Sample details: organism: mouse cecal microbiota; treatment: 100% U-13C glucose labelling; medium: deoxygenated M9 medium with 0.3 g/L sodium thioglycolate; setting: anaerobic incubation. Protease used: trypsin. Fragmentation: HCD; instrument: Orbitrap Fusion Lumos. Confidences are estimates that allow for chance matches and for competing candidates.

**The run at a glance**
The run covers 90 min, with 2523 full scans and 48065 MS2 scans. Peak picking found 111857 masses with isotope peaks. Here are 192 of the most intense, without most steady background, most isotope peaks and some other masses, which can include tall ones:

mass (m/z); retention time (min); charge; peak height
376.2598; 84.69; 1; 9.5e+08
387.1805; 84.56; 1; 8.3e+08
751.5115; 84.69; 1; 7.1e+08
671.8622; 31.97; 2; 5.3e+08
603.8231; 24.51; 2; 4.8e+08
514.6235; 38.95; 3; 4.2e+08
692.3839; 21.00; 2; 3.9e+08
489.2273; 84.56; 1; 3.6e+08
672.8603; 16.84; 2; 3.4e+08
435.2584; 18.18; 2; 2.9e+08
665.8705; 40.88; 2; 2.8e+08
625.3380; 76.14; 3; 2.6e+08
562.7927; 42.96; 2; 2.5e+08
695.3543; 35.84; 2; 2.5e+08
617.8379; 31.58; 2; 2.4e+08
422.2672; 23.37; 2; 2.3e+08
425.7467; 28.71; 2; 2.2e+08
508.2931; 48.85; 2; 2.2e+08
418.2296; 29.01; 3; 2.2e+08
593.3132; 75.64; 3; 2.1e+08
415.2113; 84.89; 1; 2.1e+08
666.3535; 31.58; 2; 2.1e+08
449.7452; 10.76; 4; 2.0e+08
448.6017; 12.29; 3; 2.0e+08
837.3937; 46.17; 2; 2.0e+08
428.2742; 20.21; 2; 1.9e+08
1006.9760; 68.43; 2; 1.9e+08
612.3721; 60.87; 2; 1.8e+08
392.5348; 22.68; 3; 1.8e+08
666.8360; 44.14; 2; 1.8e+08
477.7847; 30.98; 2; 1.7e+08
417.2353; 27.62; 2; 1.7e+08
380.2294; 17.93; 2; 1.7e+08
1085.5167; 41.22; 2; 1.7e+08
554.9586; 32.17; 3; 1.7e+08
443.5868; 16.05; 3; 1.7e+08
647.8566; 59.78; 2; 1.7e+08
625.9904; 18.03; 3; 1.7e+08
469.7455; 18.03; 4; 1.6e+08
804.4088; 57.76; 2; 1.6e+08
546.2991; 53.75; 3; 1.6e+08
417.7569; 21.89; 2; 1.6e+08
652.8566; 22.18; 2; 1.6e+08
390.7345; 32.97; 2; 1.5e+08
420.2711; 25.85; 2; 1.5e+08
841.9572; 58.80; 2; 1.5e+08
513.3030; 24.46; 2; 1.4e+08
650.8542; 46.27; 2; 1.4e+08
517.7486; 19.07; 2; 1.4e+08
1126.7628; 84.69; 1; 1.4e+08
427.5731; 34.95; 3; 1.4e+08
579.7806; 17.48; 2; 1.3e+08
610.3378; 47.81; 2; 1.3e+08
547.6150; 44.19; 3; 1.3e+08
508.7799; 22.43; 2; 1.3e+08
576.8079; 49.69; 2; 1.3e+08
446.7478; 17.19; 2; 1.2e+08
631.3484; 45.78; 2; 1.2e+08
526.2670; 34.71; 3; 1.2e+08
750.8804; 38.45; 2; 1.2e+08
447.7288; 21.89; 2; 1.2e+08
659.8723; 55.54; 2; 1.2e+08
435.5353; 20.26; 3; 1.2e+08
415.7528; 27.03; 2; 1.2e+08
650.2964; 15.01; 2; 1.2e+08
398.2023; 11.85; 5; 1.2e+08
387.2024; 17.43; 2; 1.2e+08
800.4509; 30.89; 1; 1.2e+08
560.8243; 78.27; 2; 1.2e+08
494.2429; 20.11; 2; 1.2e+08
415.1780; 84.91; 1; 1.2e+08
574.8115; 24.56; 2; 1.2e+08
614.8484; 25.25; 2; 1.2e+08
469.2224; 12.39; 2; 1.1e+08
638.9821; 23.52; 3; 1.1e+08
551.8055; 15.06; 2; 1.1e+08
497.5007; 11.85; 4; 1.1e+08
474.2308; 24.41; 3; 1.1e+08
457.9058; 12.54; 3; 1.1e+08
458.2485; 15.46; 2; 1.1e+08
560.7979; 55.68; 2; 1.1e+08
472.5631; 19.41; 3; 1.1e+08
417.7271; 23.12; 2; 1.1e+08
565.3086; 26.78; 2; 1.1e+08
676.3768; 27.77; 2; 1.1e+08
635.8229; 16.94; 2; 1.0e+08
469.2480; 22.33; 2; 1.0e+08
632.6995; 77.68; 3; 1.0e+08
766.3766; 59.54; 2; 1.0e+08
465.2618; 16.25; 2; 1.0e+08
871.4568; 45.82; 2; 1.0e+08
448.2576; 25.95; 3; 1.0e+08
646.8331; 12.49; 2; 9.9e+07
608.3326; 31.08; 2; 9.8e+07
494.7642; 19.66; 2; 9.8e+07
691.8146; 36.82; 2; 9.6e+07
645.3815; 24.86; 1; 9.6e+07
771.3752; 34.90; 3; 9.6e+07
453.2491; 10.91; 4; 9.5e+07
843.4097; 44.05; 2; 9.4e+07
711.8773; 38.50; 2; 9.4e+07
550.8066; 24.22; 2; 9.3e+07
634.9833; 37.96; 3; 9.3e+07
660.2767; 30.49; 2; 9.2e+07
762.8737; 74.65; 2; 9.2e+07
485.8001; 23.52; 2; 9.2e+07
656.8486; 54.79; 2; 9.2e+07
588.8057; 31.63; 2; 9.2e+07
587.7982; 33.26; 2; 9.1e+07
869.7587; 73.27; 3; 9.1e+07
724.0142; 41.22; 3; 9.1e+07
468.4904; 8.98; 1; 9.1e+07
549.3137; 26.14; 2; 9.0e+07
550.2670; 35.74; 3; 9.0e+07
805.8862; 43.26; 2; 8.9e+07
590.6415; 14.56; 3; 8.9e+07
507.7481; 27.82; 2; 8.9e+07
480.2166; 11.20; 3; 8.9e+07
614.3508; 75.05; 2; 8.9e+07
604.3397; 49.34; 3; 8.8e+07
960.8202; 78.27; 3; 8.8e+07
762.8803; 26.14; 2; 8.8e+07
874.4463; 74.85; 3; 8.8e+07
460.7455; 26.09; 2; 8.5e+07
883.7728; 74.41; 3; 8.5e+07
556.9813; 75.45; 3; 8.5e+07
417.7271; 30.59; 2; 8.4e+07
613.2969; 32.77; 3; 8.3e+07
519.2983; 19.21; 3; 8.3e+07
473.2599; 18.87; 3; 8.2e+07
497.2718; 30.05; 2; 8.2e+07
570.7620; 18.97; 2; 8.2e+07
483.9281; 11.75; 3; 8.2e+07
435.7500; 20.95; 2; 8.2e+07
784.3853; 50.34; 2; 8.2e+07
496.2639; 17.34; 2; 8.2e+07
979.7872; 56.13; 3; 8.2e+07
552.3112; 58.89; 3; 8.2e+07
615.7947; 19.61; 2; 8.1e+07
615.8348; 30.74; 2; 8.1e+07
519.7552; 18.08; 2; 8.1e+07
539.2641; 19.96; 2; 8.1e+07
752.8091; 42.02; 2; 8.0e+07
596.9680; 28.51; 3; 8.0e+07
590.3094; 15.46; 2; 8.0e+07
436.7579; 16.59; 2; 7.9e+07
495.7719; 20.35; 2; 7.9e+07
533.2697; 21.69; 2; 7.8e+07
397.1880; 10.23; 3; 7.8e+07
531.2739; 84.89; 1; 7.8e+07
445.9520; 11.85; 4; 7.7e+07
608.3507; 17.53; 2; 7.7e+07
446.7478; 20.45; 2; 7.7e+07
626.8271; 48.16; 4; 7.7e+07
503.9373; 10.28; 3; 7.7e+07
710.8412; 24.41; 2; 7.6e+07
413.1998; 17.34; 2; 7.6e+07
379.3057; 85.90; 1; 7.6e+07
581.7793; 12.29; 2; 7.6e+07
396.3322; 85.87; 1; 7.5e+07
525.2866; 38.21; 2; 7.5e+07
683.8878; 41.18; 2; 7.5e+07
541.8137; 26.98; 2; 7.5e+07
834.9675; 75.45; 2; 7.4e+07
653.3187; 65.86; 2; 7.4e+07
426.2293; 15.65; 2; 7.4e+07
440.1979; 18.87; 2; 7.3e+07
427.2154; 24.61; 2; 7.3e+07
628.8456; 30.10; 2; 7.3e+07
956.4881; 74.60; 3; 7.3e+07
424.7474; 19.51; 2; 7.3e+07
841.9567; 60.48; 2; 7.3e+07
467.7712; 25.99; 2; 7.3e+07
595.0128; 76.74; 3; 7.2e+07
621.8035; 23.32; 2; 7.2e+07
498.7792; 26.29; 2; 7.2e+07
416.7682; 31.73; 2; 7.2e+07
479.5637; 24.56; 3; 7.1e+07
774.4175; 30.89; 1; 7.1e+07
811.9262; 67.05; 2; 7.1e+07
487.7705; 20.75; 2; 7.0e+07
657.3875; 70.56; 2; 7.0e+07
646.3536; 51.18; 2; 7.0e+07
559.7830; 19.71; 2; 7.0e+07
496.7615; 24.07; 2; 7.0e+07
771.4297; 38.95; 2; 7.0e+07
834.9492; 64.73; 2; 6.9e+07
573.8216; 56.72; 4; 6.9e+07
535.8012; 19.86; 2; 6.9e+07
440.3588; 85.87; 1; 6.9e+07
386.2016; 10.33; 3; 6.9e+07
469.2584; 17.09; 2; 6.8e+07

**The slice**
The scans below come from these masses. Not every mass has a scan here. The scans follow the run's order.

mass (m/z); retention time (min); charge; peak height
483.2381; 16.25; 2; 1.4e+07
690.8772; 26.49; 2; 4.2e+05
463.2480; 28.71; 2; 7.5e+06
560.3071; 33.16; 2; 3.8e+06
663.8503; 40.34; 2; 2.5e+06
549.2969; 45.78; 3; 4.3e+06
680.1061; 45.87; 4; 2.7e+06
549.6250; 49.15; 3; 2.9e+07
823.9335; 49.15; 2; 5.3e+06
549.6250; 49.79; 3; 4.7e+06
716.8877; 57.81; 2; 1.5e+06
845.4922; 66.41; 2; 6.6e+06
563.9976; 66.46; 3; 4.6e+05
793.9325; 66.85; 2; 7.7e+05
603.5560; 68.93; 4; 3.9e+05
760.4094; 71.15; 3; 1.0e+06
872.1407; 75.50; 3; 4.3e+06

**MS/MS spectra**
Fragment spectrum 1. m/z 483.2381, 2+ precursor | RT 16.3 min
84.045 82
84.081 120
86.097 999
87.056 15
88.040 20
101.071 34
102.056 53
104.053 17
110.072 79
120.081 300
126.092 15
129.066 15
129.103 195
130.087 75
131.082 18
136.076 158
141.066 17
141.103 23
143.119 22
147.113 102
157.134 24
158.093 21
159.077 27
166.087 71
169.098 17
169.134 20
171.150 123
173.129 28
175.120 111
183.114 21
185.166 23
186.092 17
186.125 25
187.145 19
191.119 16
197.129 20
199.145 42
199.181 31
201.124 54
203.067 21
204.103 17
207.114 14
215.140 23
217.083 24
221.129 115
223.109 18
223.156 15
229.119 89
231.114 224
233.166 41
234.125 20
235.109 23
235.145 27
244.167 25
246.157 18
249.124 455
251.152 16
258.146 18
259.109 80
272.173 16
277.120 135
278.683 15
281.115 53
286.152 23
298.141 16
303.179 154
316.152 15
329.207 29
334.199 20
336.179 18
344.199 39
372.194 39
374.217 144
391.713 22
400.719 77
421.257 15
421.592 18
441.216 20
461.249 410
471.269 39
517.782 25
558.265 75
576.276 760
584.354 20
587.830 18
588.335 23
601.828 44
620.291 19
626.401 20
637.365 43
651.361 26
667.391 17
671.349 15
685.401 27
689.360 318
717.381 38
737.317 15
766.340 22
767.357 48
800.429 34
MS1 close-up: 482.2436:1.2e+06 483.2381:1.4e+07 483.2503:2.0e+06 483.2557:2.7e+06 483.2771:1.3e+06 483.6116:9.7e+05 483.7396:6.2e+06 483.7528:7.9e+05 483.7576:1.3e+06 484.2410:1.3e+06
Match: EFIDSAGAR (very strong, 99%)
Explained peaks:
ion	m/z
immonium E-H2O	84.045
immonium L/I	86.097
immonium D	88.040
AG-CO internal	101.071
a1	102.056
immonium F	120.081
AG internal	129.066
SA-CO internal	131.082
SA-H2O internal	141.066
y1-NH3	158.093
SA internal	159.077
y1	175.120
ID-CO internal	201.124
DS internal	203.067
ID internal	229.119
y2	246.157
a2	249.124
b2-H2O	259.109
b2	277.120
y3-NH3	286.152
IDS-H2O internal	298.141
y3	303.179
IDS internal	316.152
y7-H2O²⁺	336.179
b3-H2O	372.194
y4	374.217
y5	461.249
y6-H2O	558.265
y6	576.276
y7-H2O	671.349
y7	689.360

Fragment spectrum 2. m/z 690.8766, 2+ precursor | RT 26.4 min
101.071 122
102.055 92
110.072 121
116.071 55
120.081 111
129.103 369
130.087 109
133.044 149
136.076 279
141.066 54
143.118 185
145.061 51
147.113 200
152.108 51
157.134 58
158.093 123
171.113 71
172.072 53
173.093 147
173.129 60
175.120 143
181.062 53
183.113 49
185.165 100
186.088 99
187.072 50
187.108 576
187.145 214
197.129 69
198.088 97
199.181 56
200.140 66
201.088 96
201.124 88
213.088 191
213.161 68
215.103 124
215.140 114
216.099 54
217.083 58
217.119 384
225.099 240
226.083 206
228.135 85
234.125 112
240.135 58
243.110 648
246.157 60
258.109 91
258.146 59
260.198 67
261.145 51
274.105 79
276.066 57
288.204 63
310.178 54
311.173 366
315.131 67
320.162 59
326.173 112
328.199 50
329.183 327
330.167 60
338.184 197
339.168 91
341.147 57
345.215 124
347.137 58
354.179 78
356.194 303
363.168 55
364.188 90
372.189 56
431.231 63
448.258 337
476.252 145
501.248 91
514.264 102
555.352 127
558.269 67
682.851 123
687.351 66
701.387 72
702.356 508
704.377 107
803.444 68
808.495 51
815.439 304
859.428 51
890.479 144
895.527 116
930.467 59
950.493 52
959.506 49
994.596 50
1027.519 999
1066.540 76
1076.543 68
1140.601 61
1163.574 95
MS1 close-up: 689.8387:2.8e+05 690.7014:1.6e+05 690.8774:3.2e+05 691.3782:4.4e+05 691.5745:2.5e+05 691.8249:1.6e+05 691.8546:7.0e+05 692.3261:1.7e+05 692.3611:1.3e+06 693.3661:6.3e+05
Match: no confident match
A peptide near this m/z would explain some peaks: DVSGESVQQGMLK/2 at m/z 689.34, with y1 147.113, b2 215.103, y2 260.198, y4 448.258, y6 704.377, y7 803.444, y8 890.479, y10 1076.543, y11 1163.574

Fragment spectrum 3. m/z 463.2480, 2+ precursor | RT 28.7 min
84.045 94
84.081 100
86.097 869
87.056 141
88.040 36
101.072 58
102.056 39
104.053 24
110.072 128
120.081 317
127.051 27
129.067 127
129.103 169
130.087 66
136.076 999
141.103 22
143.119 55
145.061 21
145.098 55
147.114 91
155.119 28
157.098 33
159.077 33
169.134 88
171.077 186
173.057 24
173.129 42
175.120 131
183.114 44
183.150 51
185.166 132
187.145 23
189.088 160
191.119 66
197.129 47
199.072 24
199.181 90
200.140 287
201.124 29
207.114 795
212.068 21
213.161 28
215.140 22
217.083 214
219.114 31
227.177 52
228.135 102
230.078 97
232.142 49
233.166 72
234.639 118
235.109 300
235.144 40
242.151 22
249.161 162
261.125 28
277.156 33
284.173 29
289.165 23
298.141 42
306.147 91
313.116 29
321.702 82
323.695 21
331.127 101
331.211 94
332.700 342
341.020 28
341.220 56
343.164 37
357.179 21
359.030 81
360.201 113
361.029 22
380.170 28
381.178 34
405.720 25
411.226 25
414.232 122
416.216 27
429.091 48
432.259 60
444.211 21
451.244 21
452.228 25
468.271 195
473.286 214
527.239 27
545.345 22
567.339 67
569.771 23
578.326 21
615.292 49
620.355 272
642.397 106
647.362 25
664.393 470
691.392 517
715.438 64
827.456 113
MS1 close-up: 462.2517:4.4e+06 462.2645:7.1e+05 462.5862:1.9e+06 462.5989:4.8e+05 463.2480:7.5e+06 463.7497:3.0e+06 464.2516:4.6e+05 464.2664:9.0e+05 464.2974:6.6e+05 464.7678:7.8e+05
Match: AYAFLQGR (strong, 90%)
Explained peaks:
ion	m/z
immonium Q-NH3	84.045
immonium L/I	86.097
immonium Q	101.072
immonium F	120.081
immonium Y	136.076
y1	175.120
AF-CO internal	191.119
a2	207.114
AF internal	219.114
y2	232.142
b2	235.109
LQ internal	242.151
b3	306.147
y3	360.201
y4	473.286
y5	620.355
y6	691.392
Further peaks fit a co-eluting peptide: TDNILYPVHGVR/3 at m/z 461.92, with b2 217.083, b3 331.127, y3 331.211, b4 444.211, y4 468.271, y5 567.339, y6 664.393, y7 827.456

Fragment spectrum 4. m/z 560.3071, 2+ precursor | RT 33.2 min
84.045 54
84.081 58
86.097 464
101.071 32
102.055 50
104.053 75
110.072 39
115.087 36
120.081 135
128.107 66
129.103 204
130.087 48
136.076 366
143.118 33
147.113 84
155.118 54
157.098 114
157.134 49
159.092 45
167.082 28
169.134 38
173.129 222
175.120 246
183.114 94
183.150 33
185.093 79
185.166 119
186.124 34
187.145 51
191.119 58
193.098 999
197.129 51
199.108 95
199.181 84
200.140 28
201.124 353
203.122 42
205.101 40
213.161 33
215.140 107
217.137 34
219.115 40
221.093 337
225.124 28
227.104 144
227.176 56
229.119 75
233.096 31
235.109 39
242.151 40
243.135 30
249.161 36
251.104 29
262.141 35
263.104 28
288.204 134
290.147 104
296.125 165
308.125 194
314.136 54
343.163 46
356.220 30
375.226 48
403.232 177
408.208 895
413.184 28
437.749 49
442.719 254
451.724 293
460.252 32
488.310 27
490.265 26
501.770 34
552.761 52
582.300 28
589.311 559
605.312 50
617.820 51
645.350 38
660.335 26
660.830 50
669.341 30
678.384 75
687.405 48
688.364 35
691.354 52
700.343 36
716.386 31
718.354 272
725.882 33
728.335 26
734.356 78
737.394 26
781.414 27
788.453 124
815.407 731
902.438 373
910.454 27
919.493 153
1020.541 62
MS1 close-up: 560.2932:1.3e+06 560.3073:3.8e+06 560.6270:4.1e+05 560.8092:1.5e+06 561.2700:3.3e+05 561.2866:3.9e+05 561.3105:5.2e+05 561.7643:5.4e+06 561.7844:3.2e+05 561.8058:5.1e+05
Match: VTMTQAILDK (very strong, 99%)
Explained peaks:
ion	m/z
immonium Q-NH3	84.045
immonium K-NH3	84.081
immonium L/I	86.097
immonium Q	101.071
immonium M	104.053
y1-H2O	129.103
y1-NH3	130.087
y1	147.113
a2	173.129
b2-H2O	183.114
b2	201.124
y2	262.141
y3	375.226
y8²⁺	460.252
y4	488.310
y9-H2O²⁺	501.770
y6	687.405
y7	788.453
y8	919.493
y9	1020.541

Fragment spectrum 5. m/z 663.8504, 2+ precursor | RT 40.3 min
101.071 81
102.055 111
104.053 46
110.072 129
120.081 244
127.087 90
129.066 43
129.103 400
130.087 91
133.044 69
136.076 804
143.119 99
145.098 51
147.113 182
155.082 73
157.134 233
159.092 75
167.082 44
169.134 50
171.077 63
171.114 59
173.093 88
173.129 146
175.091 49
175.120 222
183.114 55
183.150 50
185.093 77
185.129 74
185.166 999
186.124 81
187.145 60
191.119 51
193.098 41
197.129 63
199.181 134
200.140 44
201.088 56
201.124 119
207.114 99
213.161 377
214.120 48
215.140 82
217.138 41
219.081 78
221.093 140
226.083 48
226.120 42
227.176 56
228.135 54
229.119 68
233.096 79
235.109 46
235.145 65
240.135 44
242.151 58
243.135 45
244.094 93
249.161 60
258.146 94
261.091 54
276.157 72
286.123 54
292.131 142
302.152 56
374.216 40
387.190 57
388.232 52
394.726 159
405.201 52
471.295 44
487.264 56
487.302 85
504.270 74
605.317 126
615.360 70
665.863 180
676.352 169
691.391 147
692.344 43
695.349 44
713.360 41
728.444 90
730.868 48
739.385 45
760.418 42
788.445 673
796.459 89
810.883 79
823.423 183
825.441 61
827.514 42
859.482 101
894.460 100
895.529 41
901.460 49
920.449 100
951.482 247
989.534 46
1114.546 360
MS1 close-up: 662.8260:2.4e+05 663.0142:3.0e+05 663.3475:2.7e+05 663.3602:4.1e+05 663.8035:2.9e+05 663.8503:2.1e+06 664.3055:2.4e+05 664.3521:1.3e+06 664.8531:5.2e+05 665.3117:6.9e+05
Match: IVYGAFATVEEK (very strong, 99%)
Explained peaks:
ion	m/z
immonium E	102.055
immonium F	120.081
y1-H2O	129.103
y1-NH3	130.087
immonium Y	136.076
y1	147.113
a2	185.166
b2	213.161
y2-H2O	258.146
y2	276.157
YGA internal	292.131
y3-H2O	387.190
y3	405.201
y4	504.270
y5	605.317
y6	676.352
y8	894.460
y9	951.482
y10	1114.546

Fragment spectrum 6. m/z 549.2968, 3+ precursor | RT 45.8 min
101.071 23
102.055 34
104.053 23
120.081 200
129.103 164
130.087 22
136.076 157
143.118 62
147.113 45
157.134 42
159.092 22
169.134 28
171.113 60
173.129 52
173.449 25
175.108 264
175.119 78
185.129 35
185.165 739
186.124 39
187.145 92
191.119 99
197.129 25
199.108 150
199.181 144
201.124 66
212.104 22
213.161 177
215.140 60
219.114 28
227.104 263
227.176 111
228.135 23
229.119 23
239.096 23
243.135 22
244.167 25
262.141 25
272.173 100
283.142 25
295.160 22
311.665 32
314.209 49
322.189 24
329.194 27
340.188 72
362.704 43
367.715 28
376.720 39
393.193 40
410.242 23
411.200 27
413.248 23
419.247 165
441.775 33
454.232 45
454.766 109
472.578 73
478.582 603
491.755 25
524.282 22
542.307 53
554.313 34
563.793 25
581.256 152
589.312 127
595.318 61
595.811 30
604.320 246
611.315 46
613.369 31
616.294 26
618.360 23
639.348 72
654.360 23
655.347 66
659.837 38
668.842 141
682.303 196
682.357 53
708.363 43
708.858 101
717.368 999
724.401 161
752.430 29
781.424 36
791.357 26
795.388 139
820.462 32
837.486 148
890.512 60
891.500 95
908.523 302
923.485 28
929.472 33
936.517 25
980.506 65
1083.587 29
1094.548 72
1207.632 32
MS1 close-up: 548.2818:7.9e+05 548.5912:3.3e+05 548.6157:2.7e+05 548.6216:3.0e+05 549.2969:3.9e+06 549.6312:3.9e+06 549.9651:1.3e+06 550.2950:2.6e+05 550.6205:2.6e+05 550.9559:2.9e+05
Match: VIPELNGKLTGMSMR (very strong, 99%)
Explained peaks:
ion	m/z
immonium E	102.055
immonium M	104.053
y1	175.119
a2	185.165
b2	213.161
IPE internal	340.188
y3	393.193
PELN internal	454.232
y13³⁺	478.582
y5	581.256
y11-H2O²⁺	595.318
y11-NH3²⁺	595.811
y11²⁺	604.320
PELNGK internal	639.348
y12-H2O²⁺	659.837
y12²⁺	668.842
y6	682.303
y13-H2O²⁺	708.363
y13-NH3²⁺	708.858
y13²⁺	717.368
y7	795.388
y8	923.485
y9	980.506
y10	1094.548
y11	1207.632

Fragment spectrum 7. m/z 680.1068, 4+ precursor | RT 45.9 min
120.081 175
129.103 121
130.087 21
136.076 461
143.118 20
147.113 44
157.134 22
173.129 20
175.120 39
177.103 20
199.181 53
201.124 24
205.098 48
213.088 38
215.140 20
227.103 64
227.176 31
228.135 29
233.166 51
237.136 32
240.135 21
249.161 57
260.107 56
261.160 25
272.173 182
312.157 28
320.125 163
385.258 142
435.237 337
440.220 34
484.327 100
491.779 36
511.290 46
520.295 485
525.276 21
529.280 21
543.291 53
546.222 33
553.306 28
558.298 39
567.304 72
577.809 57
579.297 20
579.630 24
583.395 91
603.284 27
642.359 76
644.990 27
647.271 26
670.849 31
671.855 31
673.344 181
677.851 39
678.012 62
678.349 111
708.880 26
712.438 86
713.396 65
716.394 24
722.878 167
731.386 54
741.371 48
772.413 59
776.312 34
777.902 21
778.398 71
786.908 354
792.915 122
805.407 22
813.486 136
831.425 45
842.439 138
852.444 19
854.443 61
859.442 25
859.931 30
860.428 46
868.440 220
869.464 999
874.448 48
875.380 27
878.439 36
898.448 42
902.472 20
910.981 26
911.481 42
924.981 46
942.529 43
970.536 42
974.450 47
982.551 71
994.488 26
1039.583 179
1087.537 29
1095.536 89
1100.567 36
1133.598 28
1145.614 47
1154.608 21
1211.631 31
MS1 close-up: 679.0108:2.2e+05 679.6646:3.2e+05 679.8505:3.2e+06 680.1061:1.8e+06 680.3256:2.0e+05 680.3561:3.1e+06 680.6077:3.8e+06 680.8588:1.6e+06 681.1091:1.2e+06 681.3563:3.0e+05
Match: GRISEVAEKYPDVQYLPGERPWK (very strong, 99%)
Explained peaks:
ion	m/z
y1-H2O	129.103
y1-NH3	130.087
immonium Y	136.076
y1	147.113
IS-CO internal	173.129
IS internal	201.124
PD internal	213.088
VQ internal	228.135
PDV internal	312.157
y7²⁺	435.237
y8²⁺	491.779
b5-H2O	525.276
b5	543.291
b10-H2O²⁺	558.298
b10²⁺	567.304
b15³⁺	579.297
b15³⁺+i	579.630
PDVQY internal	603.284
b6	642.359
b12²⁺	673.344
b7	713.396
b13²⁺	722.878
y6	772.413
b14-H2O²⁺	777.902
b14-NH3²⁺	778.398
b14²⁺	786.908
y13²⁺	792.915
b8	842.439
y7-NH3	852.444
b15-H2O²⁺	859.442
b15-NH3²⁺	859.931
b15-NH3²⁺+i	860.428
b15²⁺	868.440
y7	869.464
y14²⁺	874.448
b16²⁺	924.981
b9	970.536
y8	982.551
b10	1133.598
y9	1145.614
Further peaks fit a co-eluting peptide: FGDPETEVVLPR/2 at m/z 679.85, with y1 175.120, b2 205.098, y2 272.173, b3 320.125, y3 385.258, y4 484.327, b5 546.222, y5 583.395, b6 647.271, y6 712.438, b7 776.312, y7 813.486, b8 875.380, y8 942.529, b9 974.450, y9 1039.583, b10 1087.537, y10 1154.608, y11 1211.631

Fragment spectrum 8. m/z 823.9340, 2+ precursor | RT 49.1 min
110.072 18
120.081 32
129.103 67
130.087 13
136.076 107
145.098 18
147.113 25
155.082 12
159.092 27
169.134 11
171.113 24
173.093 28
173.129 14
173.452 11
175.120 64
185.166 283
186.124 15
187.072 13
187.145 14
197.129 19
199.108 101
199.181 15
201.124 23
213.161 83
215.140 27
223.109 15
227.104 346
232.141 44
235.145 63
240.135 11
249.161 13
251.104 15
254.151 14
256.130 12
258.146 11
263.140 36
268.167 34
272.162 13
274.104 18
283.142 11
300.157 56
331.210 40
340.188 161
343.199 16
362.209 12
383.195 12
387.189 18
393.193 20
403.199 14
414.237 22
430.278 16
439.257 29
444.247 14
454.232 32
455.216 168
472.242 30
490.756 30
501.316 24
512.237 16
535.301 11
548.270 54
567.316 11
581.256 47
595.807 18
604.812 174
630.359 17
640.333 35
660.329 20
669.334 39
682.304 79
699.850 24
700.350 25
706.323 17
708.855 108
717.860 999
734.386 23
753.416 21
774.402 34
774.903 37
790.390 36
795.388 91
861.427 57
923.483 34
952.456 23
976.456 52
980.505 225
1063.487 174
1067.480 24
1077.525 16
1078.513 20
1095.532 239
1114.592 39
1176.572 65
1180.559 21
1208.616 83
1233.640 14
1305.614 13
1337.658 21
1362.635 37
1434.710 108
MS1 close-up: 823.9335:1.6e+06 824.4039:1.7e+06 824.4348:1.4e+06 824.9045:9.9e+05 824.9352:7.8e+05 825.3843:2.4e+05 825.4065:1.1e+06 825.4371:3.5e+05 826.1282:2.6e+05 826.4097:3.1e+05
Against scan 6, the neutral mass is about 0.98 Da heavier. Shared peaks include scan 6's b2, y1, y3, y5, y6, y7, y8 and y9. Shifted by that mass, divided by the ion's charge: scan 6's y10 to 1095.532, y11 to 1208.616, y11²⁺ to 604.812, y12²⁺ to 669.334, y13²⁺ to 717.860.
Match: VIPELN[+0.9840]GKLTGMSMR (very strong, 99%)
Explained peaks:
ion	m/z
y1	175.120
a2	185.166
GK internal	186.124
LT-CO internal	187.145
LT-H2O internal	197.129
PE-CO internal	199.108
b2	213.161
LT internal	215.140
PE internal	227.104
LTG-H2O internal	254.151
LTG internal	272.162
IPE internal	340.188
y3	393.193
LTGM internal	403.199
LN[+0.9840]GK internal	414.237
b4	439.257
PELN[+0.9840] internal	455.216
y9²⁺	490.756
PELN[+0.9840]G internal	512.237
y10²⁺	548.270
y5	581.256
y11-H2O²⁺	595.807
y11²⁺	604.812
PELN[+0.9840]GK internal	640.333
y12-H2O²⁺	660.329
y12²⁺	669.334
y6	682.304
y13-H2O²⁺	708.855
y13²⁺	717.860
y14²⁺	774.402
y14²⁺+i	774.903
y7	795.388
y8	923.483
y9	980.505
y10-H2O	1077.525
y10-NH3	1078.513
y10	1095.532
y11	1208.616
y12	1337.658
y13	1434.710

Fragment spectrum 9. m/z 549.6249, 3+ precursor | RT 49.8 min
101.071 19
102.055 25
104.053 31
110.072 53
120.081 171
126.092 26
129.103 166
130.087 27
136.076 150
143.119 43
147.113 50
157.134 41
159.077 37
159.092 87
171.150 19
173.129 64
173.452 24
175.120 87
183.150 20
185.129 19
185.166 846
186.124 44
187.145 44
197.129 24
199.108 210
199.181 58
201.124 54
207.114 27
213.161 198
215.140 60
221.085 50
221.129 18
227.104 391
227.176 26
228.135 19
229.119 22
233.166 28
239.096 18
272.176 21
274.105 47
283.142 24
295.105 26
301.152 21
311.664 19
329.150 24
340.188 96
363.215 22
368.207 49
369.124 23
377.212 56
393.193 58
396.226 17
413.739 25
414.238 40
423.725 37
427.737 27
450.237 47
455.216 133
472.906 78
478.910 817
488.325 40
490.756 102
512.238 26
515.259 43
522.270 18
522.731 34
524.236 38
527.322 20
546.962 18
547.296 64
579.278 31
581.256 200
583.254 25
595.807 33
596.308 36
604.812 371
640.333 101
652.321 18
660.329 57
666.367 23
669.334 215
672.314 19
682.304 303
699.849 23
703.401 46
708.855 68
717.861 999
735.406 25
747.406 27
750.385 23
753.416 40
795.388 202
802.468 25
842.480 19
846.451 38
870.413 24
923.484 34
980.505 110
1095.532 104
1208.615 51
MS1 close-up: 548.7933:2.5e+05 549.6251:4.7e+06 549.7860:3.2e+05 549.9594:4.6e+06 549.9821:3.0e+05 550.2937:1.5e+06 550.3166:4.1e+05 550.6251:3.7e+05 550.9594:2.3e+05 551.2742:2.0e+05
Same neutral mass as scan 8, in a different charge state. The peaks in common include that scan's y8, y9, y9²⁺, y10, y11, y11²⁺, y12²⁺ and y13²⁺.
Match: VIPELN[+0.9840]GKLTGMSMR (very strong, 99%)
Explained peaks:
ion	m/z
immonium E	102.055
immonium M	104.053
TG internal	159.077
y1	175.120
a2	185.166
GK internal	186.124
LT-CO internal	187.145
LT-H2O internal	197.129
PE-CO internal	199.108
LN[+0.9840]-CO internal	201.124
b2	213.161
LT internal	215.140
PE internal	227.104
LN[+0.9840] internal	229.119
N[+0.9840]GK internal	301.152
IPE internal	340.188
y3	393.193
LN[+0.9840]GK internal	414.238
PELN[+0.9840] internal	455.216
y13³⁺	478.910
y9²⁺	490.756
PELN[+0.9840]G internal	512.238
y4	524.236
y5	581.256
y11-H2O²⁺	595.807
y11-H2O²⁺+i	596.308
y11²⁺	604.812
PELN[+0.9840]GK internal	640.333
y12-H2O²⁺	660.329
y12²⁺	669.334
y6	682.304
y13-H2O²⁺	708.855
y13²⁺	717.861
y7	795.388
y8	923.484
y9	980.505
y10	1095.532
y11	1208.615

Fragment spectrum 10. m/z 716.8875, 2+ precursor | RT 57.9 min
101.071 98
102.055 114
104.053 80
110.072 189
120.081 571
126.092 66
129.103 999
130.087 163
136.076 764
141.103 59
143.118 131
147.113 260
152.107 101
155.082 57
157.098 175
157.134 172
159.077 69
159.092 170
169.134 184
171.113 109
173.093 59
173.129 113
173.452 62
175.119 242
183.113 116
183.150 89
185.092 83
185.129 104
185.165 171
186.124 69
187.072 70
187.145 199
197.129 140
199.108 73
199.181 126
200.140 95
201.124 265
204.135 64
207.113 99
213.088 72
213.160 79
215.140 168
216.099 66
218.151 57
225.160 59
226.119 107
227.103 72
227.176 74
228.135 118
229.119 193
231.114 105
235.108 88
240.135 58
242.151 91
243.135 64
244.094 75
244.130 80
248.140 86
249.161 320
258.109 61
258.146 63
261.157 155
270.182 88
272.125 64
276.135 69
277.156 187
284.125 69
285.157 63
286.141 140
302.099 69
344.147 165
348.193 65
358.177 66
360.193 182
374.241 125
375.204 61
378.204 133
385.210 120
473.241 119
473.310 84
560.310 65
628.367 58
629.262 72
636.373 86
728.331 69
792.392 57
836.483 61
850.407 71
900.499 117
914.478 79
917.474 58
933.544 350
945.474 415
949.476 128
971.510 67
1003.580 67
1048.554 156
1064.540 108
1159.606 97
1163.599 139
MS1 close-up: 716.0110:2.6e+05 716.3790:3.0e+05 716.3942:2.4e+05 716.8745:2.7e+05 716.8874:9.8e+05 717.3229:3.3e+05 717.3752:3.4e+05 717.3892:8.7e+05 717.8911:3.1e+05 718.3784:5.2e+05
Match: GVLDDPSLYVINK (very strong, 99%)
Explained peaks:
ion	m/z
a2	129.103
y1-NH3	130.087
immonium Y	136.076
y1	147.113
b2	157.098
y2-NH3	244.130
y2	261.157
b3	270.182
LDD internal	344.147
y3	374.241
b4	385.210
y4	473.310
PSLYV internal	560.310
y5	636.373
y7	836.483
y8	933.544
y10	1163.599

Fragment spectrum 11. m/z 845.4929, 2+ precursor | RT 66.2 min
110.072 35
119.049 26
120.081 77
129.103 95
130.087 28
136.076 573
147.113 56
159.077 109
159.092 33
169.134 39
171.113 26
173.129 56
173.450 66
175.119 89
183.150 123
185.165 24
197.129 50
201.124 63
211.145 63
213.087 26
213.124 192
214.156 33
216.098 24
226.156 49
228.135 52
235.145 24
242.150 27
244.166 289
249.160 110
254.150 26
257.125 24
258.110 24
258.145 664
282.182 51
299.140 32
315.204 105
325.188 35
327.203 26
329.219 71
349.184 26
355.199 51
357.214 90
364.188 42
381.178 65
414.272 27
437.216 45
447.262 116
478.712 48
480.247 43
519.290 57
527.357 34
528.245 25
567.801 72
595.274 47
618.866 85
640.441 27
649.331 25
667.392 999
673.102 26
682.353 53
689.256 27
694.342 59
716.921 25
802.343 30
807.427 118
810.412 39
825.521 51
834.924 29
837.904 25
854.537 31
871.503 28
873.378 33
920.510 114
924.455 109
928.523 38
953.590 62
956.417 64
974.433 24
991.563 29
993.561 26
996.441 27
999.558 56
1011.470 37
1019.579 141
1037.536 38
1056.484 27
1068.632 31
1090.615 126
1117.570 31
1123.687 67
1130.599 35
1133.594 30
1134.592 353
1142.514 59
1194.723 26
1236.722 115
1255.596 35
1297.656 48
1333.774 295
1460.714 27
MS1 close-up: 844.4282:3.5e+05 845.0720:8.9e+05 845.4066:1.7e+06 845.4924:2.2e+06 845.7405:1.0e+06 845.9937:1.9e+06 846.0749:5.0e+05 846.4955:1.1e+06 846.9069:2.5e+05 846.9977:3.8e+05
Match: TGVVPPADVDVILVAPK (very strong, 99%)
Explained peaks:
ion	m/z
y1-H2O	129.103
y1-NH3	130.087
y1	147.113
b2	159.077
y2-H2O	226.156
y2	244.166
b3	258.145
y3	315.204
a4	329.219
b4	357.214
PPAD internal	381.178
y4	414.272
PPADV internal	480.247
y5	527.357
PPADVD internal	595.274
y12²⁺	618.866
y6	640.441
y13²⁺	667.392
y14²⁺	716.921
y8	854.537
y10	1068.632
y12	1236.722
y13	1333.774
Further peaks fit a co-eluting peptide: QLDEAMAGDNIGALLR/2 at m/z 843.93, with y1 175.119, b2 242.150, y8 871.503, y9 928.523, y10 999.558, y11 1130.599

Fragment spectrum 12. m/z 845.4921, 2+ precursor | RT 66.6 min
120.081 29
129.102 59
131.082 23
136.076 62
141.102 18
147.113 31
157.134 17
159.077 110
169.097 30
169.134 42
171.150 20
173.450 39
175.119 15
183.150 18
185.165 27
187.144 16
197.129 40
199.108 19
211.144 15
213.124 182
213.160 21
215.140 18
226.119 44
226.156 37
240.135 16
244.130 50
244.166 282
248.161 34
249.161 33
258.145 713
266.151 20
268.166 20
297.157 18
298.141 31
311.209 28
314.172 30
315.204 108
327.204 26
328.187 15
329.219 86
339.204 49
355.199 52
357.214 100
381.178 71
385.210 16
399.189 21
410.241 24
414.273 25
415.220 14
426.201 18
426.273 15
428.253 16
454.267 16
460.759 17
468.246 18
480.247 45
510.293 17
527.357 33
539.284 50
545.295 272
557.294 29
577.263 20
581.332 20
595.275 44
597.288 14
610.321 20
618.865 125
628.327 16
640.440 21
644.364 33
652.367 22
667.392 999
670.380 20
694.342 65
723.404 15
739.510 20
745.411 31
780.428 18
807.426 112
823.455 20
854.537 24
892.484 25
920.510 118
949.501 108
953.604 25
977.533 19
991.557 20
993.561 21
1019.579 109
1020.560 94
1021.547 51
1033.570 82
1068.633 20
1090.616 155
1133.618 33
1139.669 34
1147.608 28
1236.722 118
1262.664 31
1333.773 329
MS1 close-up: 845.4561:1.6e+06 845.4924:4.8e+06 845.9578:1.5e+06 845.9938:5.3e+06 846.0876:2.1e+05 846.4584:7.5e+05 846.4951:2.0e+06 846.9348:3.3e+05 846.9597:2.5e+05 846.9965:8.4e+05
Same precursor as scan 11 and at about the same time. The peaks in common include that scan's y5, y6, y8, y10, y12, y12²⁺, y13 and y13²⁺.
Match: TGVVPPADVDVILVAPK (very strong, 99%)
Explained peaks:
ion	m/z
y1-H2O	129.102
a2	131.082
PA-CO internal	141.102
y1	147.113
b2	159.077
PA internal	169.097
VP-CO internal	169.134
VI-CO internal	185.165
VP internal	197.129
VI internal	213.160
y2-H2O	226.156
b3-H2O	240.135
y2	244.166
b3	258.145
PPA internal	266.151
VAP internal	268.166
VDV internal	314.172
y3	315.204
DVI internal	328.187
a4	329.219
b4-H2O	339.204
b4	357.214
PPAD internal	381.178
y4	414.273
a5	426.273
b5	454.267
PPADV internal	480.247
y5	527.357
PPADVD internal	595.275
PADVDV internal	597.288
y12²⁺	618.865
y6	640.440
y13²⁺	667.392
y7	739.510
y8	854.537
y9	953.604
y10	1068.633
y11	1139.669
y12	1236.722
y13	1333.773

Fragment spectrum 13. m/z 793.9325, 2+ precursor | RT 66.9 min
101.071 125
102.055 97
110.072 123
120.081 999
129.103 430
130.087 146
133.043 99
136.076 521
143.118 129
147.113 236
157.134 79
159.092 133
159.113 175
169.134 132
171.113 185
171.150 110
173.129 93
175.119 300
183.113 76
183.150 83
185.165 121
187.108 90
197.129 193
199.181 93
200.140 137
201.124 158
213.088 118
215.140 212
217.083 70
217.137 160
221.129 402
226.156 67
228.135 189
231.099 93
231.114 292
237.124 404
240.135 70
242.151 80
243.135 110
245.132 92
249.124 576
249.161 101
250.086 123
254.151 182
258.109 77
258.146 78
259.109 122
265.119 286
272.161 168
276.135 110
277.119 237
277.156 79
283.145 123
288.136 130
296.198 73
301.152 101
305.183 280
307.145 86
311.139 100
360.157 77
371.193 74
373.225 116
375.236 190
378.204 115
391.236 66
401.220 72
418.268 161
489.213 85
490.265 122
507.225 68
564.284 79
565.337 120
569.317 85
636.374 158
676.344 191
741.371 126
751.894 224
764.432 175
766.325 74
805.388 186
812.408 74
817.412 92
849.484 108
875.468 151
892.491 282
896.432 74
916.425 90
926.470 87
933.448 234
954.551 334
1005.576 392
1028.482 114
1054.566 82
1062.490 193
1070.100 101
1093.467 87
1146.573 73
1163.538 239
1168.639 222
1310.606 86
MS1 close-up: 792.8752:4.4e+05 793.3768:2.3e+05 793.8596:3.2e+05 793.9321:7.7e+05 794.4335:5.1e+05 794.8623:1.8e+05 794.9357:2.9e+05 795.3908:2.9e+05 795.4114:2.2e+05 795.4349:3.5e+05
Match: LGTFYIQQAFIGTK (very strong, 99%)
Explained peaks:
ion	m/z
immonium Q	101.071
immonium F	120.081
y1-H2O	129.103
y1-NH3	130.087
immonium Y	136.076
a2	143.118
y1	147.113
b2	171.113
b3-H2O	254.151
b3	272.161
y3	305.183
b4-H2O	401.220
y4	418.268
b5-H2O	564.284
y5	565.337
y6	636.374
y7	764.432
y8-NH3	875.468
y8	892.491
y9	1005.576
y10	1168.639

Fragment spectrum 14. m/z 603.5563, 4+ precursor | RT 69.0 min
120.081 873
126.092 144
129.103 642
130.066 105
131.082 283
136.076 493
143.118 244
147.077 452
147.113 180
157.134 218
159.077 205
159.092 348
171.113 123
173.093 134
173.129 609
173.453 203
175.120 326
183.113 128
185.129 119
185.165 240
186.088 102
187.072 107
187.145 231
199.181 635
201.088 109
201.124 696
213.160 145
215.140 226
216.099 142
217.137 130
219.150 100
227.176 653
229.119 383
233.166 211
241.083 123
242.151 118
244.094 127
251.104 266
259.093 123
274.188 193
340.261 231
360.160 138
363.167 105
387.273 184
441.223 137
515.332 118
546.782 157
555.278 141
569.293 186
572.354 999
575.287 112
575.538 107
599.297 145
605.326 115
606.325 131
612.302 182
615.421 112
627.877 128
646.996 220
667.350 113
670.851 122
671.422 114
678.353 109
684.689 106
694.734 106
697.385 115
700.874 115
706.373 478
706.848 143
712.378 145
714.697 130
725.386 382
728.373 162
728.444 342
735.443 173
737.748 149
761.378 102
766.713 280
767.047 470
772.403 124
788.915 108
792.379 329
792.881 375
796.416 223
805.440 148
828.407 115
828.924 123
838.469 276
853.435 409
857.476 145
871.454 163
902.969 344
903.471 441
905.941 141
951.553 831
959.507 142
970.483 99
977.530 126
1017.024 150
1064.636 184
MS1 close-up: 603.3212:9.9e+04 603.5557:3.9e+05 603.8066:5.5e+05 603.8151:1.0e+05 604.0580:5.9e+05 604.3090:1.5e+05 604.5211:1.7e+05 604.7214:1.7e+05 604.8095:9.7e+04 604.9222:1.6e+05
Match: IDMLKGDGELEKLVDQWHER (strong, 90%)
Explained peaks:
ion	m/z
immonium W	159.092
y1	175.120
a2	201.124
b2	229.119
b3	360.160
y3	441.223
y19⁴⁺	575.287
y19⁴⁺+i	575.538
precursor-NH3⁴⁺	599.297
y16³⁺	646.996
y17³⁺	684.689
y18³⁺	728.373
y19³⁺	766.713
y19³⁺+i	767.047
b15²⁺	828.924
y15²⁺	905.941

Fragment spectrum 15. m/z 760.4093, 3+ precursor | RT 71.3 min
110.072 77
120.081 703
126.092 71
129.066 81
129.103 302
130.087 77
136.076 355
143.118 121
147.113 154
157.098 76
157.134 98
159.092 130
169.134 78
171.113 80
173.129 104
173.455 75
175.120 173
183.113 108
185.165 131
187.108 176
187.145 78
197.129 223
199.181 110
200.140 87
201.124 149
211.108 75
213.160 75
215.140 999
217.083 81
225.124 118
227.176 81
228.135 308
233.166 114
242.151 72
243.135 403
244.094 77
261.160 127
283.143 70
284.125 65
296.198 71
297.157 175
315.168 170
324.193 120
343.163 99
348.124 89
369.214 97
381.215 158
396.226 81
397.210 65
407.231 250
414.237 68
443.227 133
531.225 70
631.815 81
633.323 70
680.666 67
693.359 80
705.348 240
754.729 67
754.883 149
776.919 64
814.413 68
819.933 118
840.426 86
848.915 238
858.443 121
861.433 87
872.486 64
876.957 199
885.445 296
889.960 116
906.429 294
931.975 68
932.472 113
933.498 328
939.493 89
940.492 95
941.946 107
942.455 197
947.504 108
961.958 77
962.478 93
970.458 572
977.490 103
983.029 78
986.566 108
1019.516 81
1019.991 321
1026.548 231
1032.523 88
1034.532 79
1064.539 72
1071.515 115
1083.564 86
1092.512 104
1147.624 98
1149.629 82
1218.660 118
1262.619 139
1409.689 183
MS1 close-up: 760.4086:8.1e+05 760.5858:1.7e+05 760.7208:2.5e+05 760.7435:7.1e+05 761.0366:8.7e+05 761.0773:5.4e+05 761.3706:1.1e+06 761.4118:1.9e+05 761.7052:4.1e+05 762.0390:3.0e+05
Match: INSVLNSYGIASIEEAEKITK (very strong, 99%)
Explained peaks:
ion	m/z
y1-H2O	129.103
y1-NH3	130.087
immonium Y	136.076
y1	147.113
a2	200.140
b2-NH3	211.108
b2	228.135
GIA internal	242.151
b3-H2O	297.157
b3	315.168
b4-H2O	396.226
b4-NH3	397.210
b4	414.237
precursor-NH3³⁺	754.729
y15²⁺	819.933
y16²⁺	876.957
y17²⁺	933.498
y8	947.504
y18²⁺	983.029
y19²⁺	1026.548
y20²⁺	1083.564
y10	1147.624
y11	1218.660

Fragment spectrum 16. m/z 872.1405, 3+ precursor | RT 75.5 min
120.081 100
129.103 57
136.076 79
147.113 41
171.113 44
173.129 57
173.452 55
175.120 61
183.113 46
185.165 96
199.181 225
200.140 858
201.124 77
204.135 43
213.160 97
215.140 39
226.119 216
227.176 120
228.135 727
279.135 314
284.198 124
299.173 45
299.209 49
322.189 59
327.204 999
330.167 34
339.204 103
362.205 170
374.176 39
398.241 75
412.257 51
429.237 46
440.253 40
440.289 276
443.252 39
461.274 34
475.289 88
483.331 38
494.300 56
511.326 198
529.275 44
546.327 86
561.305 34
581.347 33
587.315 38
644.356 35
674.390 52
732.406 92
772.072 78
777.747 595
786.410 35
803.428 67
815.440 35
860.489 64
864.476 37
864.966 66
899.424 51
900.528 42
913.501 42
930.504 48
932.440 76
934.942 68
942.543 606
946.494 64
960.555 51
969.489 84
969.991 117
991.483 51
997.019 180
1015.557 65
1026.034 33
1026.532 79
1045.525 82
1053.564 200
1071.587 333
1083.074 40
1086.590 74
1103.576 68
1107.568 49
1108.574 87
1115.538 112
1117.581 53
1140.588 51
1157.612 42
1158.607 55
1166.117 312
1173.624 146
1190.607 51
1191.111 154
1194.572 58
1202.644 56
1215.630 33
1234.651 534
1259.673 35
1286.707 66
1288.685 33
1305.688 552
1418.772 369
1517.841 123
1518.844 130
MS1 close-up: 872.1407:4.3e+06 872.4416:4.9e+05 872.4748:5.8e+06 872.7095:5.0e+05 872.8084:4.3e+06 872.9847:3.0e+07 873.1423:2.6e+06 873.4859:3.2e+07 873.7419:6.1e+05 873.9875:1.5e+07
Match: LGIPQITYAEEIISADNGEVVVKR (strong, 90%)
Explained peaks:
ion	m/z
immonium Y	136.076
b2	171.113
y1	175.120
b3	284.198
y11²⁺	587.315
y21³⁺	777.747
y22³⁺	815.440
y16²⁺	864.966
y8	900.528
y17²⁺	946.494
y18²⁺	997.019
y9	1015.557
y19²⁺	1053.564
b10	1086.590
y20²⁺	1117.581
y21-NH3²⁺	1157.612
y21²⁺	1166.117
y11	1173.624
b11	1215.630
y12	1286.707
Further peaks fit a co-eluting peptide: NIVIAYEPIWAIGTGK/2 at m/z 872.98, with y1 147.113, y2 204.135, b2 228.135, b3 327.204, y4 362.205, b4 440.289, y5 475.289, b5 511.326, y6 546.327, b6 674.390, y7 732.406, b7 803.428, y9 942.543, y10 1071.587, y11 1234.651, y12 1305.688, y13 1418.772, y14 1517.841

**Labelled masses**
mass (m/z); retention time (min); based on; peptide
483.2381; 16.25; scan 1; EFIDSAGAR
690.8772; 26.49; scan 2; unassigned
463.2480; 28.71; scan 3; AYAFLQGR
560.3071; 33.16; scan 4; VTMTQAILDK
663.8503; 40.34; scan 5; IVYGAFATVEEK
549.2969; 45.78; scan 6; VIPELNGKLTGMSMR
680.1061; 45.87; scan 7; GRISEVAEKYPDVQYLPGERPWK
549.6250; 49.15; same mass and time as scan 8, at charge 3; VIPELN[+0.9840]GKLTGMSMR
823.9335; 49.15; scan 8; VIPELN[+0.9840]GKLTGMSMR
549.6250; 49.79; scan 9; VIPELN[+0.9840]GKLTGMSMR
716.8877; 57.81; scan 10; GVLDDPSLYVINK
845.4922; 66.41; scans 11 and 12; TGVVPPADVDVILVAPK
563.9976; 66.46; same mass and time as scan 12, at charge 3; TGVVPPADVDVILVAPK
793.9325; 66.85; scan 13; LGTFYIQQAFIGTK
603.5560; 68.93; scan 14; IDMLKGDGELEKLVDQWHER
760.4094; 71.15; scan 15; INSVLNSYGIASIEEAEKITK
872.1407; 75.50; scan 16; LGIPQITYAEEIISADNGEVVVKR